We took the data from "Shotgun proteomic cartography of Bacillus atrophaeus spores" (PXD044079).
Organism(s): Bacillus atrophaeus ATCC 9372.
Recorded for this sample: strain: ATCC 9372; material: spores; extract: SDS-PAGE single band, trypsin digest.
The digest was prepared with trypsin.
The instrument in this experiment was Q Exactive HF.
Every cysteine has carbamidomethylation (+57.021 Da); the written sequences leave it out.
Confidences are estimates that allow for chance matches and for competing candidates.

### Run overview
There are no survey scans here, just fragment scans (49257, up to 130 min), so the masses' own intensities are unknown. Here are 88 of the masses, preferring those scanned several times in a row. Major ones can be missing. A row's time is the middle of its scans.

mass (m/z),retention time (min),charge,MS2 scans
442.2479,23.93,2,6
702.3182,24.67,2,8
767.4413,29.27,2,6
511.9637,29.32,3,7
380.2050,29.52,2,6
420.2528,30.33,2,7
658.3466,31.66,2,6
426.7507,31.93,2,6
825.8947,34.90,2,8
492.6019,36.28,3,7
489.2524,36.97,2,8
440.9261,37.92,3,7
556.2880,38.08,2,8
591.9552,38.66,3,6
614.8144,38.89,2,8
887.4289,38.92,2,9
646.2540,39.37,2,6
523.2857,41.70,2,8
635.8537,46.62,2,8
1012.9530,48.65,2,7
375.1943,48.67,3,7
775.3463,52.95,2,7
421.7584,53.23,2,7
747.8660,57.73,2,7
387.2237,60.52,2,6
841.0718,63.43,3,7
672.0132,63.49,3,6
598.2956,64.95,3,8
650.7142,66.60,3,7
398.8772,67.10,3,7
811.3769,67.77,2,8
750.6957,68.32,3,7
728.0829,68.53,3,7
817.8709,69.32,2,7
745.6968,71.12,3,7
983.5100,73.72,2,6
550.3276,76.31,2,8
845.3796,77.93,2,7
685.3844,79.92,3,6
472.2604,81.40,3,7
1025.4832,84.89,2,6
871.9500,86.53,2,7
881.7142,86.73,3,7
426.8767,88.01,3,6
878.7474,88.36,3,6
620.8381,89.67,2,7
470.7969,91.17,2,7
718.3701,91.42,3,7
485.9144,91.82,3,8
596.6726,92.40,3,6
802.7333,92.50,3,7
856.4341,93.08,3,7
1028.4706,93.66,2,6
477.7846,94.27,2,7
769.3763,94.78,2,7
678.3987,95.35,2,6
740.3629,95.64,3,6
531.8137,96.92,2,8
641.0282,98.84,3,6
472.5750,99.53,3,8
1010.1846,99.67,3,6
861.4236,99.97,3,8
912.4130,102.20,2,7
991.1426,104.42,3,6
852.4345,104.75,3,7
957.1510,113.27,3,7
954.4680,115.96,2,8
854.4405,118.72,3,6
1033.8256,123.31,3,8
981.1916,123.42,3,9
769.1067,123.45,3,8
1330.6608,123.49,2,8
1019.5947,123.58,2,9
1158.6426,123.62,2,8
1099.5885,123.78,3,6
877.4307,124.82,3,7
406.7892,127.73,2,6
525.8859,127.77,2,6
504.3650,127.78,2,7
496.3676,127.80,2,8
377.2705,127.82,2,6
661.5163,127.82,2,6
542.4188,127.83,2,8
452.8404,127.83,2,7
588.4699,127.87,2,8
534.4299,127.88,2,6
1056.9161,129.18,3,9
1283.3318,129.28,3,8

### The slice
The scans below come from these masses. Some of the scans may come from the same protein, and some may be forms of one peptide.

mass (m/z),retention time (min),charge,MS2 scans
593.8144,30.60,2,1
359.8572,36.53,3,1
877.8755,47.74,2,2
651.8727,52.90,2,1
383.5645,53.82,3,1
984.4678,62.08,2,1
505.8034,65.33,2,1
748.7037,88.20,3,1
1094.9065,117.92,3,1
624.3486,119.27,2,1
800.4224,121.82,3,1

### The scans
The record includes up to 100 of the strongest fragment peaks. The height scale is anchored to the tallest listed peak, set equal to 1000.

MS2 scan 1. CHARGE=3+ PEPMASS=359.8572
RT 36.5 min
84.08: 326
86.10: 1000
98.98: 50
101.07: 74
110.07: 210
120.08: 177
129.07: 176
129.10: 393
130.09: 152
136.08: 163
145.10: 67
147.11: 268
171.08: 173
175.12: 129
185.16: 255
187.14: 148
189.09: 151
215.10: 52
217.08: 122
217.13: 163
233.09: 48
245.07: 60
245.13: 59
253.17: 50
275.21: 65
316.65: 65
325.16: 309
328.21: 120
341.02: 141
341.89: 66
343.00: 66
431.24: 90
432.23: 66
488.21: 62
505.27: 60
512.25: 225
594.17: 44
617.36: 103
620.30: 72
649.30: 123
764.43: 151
Explained peaks: {"y1 +K": 147.11, "y2 +K": 275.21, "y5 +ENV": 617.36, "y6 +F": 764.43, "y7^2 +P": 431.24, "b2 +TD": 217.08, "y1-H2O": 129.10, "y1-NH3": 130.09, "a2": 189.09, "internal PFEN": 488.21, "immonium K-NH3": 84.08, "immonium F": 120.08}
Best hit: TDPFENVKK
ID confidence: high
From: Quinol oxidase subunit 2 (BATR1942_17005, A0ABM5M2A7)

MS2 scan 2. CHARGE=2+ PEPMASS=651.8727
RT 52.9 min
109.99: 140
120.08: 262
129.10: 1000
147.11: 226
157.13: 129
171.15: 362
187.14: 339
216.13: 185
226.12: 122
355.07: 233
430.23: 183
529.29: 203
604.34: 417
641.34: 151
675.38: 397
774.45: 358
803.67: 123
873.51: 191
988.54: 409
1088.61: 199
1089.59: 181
Explained peaks: {"y6": 774.45, "y7 +V": 873.51, "b4": 430.23, "b5 +V": 529.29}
Best hit: NTLTVKDIKDR
ID confidence: very low
From: Ribonuclease HII (rnhB, A0ABM5LW74), if the peptide is right

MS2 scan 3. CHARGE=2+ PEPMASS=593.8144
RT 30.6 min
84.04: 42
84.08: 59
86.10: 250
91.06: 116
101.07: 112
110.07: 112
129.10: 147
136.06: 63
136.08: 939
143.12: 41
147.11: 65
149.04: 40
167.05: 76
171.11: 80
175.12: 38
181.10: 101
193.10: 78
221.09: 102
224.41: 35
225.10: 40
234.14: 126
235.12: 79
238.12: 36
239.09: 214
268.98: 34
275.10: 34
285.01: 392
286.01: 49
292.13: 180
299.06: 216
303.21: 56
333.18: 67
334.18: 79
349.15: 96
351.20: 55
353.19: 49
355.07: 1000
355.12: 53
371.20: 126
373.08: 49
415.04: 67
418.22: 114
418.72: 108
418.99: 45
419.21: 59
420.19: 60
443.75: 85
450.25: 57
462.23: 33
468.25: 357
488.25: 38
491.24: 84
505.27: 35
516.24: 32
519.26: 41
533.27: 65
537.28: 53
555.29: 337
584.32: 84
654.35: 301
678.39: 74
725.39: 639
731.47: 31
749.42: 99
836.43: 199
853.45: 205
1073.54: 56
Explained peaks: {"y1 +K": 147.11, "y2 +S": 234.14, "y3 +H": 371.20, "y4 +P": 468.25, "y5 +S": 555.29, "y6 +V": 654.35, "y7 +A": 725.39, "y8 +Q": 853.45, "y10 +GY": 1073.54, "y10^2": 537.28, "b2 +LG": 171.11, "b3 +Y": 334.18, "b4 +Q": 462.23, "b5 +A": 533.27, "y1-H2O": 129.10, "y3-H2O": 353.19, "y4-H2O": 450.25, "y8-NH3": 836.43, "y8-H2O^2": 418.22, "y8-NH3^2": 418.72, "b5-NH3": 516.24, "a2": 143.12, "a5": 505.27, "internal HS": 225.10, "internal PH": 235.12, "internal YQ": 292.13, "internal GYQ": 349.15, "internal GYQA": 420.19, "immonium Q-NH3": 84.04, "immonium K-NH3": 84.08, "immonium L/I": 86.10, "immonium Q": 101.07, "immonium H": 110.07, "immonium Y": 136.08}
Best hit: LGYQAVSPHSK
ID confidence: high
From: Quinol oxidase subunit 2 (BATR1942_17005, A0ABM5M2A7)

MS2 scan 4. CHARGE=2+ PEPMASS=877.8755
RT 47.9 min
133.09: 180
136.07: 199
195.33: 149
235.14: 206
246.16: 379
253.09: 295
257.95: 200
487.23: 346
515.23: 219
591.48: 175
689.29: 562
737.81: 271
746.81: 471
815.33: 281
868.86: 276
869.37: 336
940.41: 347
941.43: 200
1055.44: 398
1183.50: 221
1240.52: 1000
Explained peaks: {"y2 +AR": 246.16, "y7": 869.37, "y8 +A": 940.41, "y9 +D": 1055.44, "y10 +Q": 1183.50, "y11 +G": 1240.52, "y12^2 +H": 689.29, "y13^2 +D": 746.81, "b4": 515.23, "b7 +GQD": 815.33, "y13-H2O^2": 737.81, "a2": 235.14, "a4": 487.23, "precursor-H2O^2": 868.86, "internal DH": 253.09, "immonium Y": 136.07}
Best hit: YVDHGQDAEYAMEAR
ID confidence: high
From: Quinol oxidase subunit 2 (BATR1942_17005, A0ABM5M2A7)

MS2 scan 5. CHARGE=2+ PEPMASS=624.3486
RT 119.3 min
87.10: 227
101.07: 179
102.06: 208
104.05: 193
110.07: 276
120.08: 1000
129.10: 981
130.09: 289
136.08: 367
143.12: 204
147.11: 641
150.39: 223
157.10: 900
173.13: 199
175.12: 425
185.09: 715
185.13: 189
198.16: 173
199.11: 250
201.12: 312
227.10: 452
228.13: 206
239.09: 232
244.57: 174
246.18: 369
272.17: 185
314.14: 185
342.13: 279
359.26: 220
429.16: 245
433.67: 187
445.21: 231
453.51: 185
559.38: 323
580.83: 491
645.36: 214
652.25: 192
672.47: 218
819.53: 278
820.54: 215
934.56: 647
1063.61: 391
Explained peaks: {"y1 +K": 147.11, "y2 +V": 246.18, "y3 +L": 359.26, "y5 +SL": 559.38, "y6 +L": 672.47, "y7 +F": 819.53, "y8 +D": 934.56, "y9 +E": 1063.61, "y10^2 +P": 580.83, "b2 +SP": 185.09, "b3 +E": 314.14, "b4 +D": 429.16, "y1-H2O": 129.10, "y1-NH3": 130.09, "a2": 157.10, "internal LS-CO": 173.13, "internal PE-CO": 199.11, "internal LS": 201.12, "internal PE": 227.10, "internal PED": 342.13, "immonium E": 102.06, "immonium F": 120.08}
Best hit: SPEDFLSLLVK
ID confidence: high
From: Siderophore 2,3-dihydroxybenzoate-glycine-threonine trimeric ester bacillibactin synthetase (BATR1942_13800, A0ABN3ZDN4)

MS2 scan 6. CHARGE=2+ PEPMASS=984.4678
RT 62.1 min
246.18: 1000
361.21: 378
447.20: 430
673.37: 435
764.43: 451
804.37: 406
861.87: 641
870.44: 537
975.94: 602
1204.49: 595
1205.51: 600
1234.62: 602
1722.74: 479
Explained peaks: {"y2 +VK": 246.18, "y3 +D": 361.21, "y6 +QKF": 764.43, "y10": 1234.62, "b4": 447.20, "b11": 1204.49, "b14^2 +QKF": 804.37, "b15 +D": 1722.74, "b15^2": 861.87, "precursor-NH3^2": 975.94}
Best hit: NANFTGEHFADQKFDVK
ID confidence: fairly high
From: Quinol oxidase subunit 2 (BATR1942_17005, A0ABM5M2A7)

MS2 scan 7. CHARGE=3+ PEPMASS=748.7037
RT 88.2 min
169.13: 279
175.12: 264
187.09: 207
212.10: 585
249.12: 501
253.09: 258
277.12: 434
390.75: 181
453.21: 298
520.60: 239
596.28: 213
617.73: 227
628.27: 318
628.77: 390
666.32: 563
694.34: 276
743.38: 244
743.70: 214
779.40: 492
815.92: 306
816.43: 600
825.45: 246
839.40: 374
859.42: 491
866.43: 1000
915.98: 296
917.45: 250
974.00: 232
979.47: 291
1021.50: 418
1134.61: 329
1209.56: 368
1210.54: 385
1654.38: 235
Explained peaks: {"y1 +R": 175.12, "y3 +YD": 453.21, "y5 +NV": 666.32, "y6 +I": 779.40, "y7 +S": 866.43, "y10 +DDL": 1209.56, "b9": 839.40, "y10-H2O^2": 596.28, "y12-H2O^2": 694.34}
Best hit: GTTHNLSAGPVDDLSINVYDR
ID confidence: fairly high
From: Siderophore 2,3-dihydroxybenzoate-glycine-threonine trimeric ester bacillibactin synthetase (BATR1942_13800, A0ABN3ZDN4)

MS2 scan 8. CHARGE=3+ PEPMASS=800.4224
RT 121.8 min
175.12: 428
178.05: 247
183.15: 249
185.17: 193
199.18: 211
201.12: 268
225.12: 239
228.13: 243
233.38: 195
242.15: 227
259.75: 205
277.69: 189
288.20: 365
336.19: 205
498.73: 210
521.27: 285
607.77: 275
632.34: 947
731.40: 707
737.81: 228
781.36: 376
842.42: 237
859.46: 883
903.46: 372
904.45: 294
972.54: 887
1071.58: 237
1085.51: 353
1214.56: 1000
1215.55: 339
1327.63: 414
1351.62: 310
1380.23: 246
Explained peaks: {"y1 +R": 175.12, "y2 +I": 288.20, "y5 +SQE": 632.34, "y6 +V": 731.40, "y7 +Q": 859.46, "y8 +L": 972.54, "b2 +LS": 201.12, "b10": 1085.51, "b11^2 +E": 607.77, "b12 +L": 1327.63, "b9-H2O^2": 498.73, "internal QV": 228.13}
Best hit: LSVHPDMSFAELVLQVSQEIR as its M+1 isotope
ID confidence: high
From: Siderophore 2,3-dihydroxybenzoate-glycine-threonine trimeric ester bacillibactin synthetase (BATR1942_13800, A0ABN3ZDN4)

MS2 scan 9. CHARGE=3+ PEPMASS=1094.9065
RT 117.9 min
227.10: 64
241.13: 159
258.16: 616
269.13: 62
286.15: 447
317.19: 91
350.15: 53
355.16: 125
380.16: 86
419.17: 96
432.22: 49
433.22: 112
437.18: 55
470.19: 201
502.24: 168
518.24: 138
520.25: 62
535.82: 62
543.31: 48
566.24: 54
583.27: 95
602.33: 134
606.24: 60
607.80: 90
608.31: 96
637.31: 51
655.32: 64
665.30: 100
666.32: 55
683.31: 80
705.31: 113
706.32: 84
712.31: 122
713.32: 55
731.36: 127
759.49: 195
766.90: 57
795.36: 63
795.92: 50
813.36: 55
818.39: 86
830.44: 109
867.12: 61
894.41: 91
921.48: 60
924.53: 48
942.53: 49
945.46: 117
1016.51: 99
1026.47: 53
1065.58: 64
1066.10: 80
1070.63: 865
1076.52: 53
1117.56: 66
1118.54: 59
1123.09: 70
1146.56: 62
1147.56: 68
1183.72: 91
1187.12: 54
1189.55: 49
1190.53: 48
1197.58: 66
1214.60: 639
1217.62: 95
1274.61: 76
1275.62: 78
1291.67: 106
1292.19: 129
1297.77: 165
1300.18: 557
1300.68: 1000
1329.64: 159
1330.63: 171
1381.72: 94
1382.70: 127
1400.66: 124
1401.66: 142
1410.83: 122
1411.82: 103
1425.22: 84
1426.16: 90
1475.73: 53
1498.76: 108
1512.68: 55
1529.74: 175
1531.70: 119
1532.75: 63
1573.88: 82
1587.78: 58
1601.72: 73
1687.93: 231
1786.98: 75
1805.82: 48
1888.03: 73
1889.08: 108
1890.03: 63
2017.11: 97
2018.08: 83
Explained peaks: {"y6": 759.49, "y9 +PVD": 1070.63, "y9^2": 535.82, "y10 +I": 1183.72, "y11 +N": 1297.77, "y12 +L": 1410.83, "y13 +Y": 1573.88, "y14 +N": 1687.93, "y15 +V": 1786.98, "y16 +T": 1888.03, "y17 +E": 2017.11, "y18^2 +I": 1065.58, "y19^2 +D": 1123.09, "y20^2 +Q": 1187.12, "y22^2 +PE": 1300.18, "y23^2 +Y": 1381.72, "y24^2 +S": 1425.22, "y25^2 +F": 1498.76, "b2 +WV": 286.15, "b3 +F": 433.22, "b4 +S": 520.25, "b5 +Y": 683.31, "y22-NH3^2": 1291.67, "b4-H2O": 502.24, "b5-H2O": 665.30, "a2": 258.16, "a5": 655.32, "internal PEQ": 355.16, "internal PEQD": 470.19, "internal PEQDI": 583.27, "internal PEQDIE": 712.31, "y22^2 M+1": 1300.68}
Best hit: WVFSYPEQDIETVNYLNIPVDRPVLFK as its M+1 isotope
ID confidence: high
From: Quinol oxidase subunit 2 (BATR1942_17005, A0ABM5M2A7)

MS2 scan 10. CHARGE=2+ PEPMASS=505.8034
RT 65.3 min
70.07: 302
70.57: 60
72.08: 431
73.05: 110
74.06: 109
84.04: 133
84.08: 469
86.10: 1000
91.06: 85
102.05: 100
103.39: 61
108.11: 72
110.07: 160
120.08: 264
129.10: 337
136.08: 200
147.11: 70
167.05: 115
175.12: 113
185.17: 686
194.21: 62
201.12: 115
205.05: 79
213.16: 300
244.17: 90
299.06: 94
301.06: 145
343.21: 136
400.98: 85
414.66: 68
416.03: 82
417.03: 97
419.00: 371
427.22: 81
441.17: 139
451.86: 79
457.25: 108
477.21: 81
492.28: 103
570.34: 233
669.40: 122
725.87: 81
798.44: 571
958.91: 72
Explained peaks: {"y1 +R": 175.12, "y3 +PA": 343.21, "y4 +N": 457.25, "y5 +L": 570.34, "y6 +V": 669.40, "y7 +E": 798.44, "b2 +LV": 213.16, "a2": 185.17, "immonium P": 70.07, "immonium V": 72.08, "immonium E-H2O": 84.04, "immonium L/I": 86.10, "immonium E": 102.05}
Best hit: LVEVLNPAR
ID confidence: high
From: Siderophore 2,3-dihydroxybenzoate-glycine-threonine trimeric ester bacillibactin synthetase (BATR1942_13800, A0ABN3ZDN4)

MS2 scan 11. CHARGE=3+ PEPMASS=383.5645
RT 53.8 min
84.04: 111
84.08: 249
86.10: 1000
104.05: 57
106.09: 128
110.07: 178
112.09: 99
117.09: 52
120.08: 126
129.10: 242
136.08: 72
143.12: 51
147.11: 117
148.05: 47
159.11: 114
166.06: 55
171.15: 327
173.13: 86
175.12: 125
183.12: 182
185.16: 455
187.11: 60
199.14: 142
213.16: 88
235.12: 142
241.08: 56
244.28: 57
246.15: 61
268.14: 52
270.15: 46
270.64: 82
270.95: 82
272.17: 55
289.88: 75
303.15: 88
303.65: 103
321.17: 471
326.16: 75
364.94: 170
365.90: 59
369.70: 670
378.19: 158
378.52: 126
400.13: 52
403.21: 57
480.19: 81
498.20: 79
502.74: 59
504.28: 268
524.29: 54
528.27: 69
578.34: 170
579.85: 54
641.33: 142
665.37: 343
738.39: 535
Explained peaks: {"y1 +R": 175.12, "y4 +EIS": 504.28, "y5 +H": 641.33, "y5^2": 321.17, "y6 +P": 738.39, "y6^2": 369.70, "b2 +LV": 213.16, "a2": 185.16, "internal VV-CO": 171.15, "internal VV": 199.14, "internal PH": 235.12, "immonium E-H2O": 84.04, "immonium L/I": 86.10, "immonium H": 110.07, "immonium R-NH3": 112.09}
Best hit: LVVVPHEISR
ID confidence: high
From: Siderophore 2,3-dihydroxybenzoate-glycine-threonine trimeric ester bacillibactin synthetase (BATR1942_13800, A0ABN3ZDN4)

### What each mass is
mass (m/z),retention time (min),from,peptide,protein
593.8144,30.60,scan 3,LGYQAVSPHSK,Quinol oxidase subunit 2 (A0ABM5M2A7)
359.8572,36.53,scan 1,TDPFENVKK,Quinol oxidase subunit 2 (A0ABM5M2A7)
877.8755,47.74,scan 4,YVDHGQDAEYAMEAR,Quinol oxidase subunit 2 (A0ABM5M2A7)
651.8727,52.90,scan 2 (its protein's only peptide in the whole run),NTLTVKDIKDR (only a guess),"rnhB, if the peptide is right (rests on one peptide)"
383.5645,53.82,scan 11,LVVVPHEISR,"Siderophore 2,3-dihydroxybenzoate-glycine-threonine trimeric ester bacillibactin synthetase (A0ABN3ZDN4)"
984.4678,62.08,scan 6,NANFTGEHFADQKFDVK,Quinol oxidase subunit 2 (A0ABM5M2A7)
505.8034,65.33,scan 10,LVEVLNPAR,"Siderophore 2,3-dihydroxybenzoate-glycine-threonine trimeric ester bacillibactin synthetase (A0ABN3ZDN4)"
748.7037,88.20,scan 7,GTTHNLSAGPVDDLSINVYDR,"Siderophore 2,3-dihydroxybenzoate-glycine-threonine trimeric ester bacillibactin synthetase (A0ABN3ZDN4)"
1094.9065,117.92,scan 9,WVFSYPEQDIETVNYLNIPVDRPVLFK as its M+1 isotope,Quinol oxidase subunit 2 (A0ABM5M2A7)
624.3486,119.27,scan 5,SPEDFLSLLVK,"Siderophore 2,3-dihydroxybenzoate-glycine-threonine trimeric ester bacillibactin synthetase (A0ABN3ZDN4)"
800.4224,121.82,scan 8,LSVHPDMSFAELVLQVSQEIR as its M+1 isotope,"Siderophore 2,3-dihydroxybenzoate-glycine-threonine trimeric ester bacillibactin synthetase (A0ABN3ZDN4)"

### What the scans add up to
- Scans 1, 3, 4, 6 and 9: 5 peptides of Quinol oxidase subunit 2 (BATR1942_17005, A0ABM5M2A7). These scans cover residues 139-165, 208-224, 271-285 and 288-307 of its 318 residues.
- Scans 5, 7, 8, 10 and 11: 5 peptides of Siderophore 2,3-dihydroxybenzoate-glycine-threonine trimeric ester bacillibactin synthetase (BATR1942_13800, A0ABN3ZDN4). These scans cover residues 301-321, 368-388, 1390-1398 and 1744-1764 of its 2394 residues.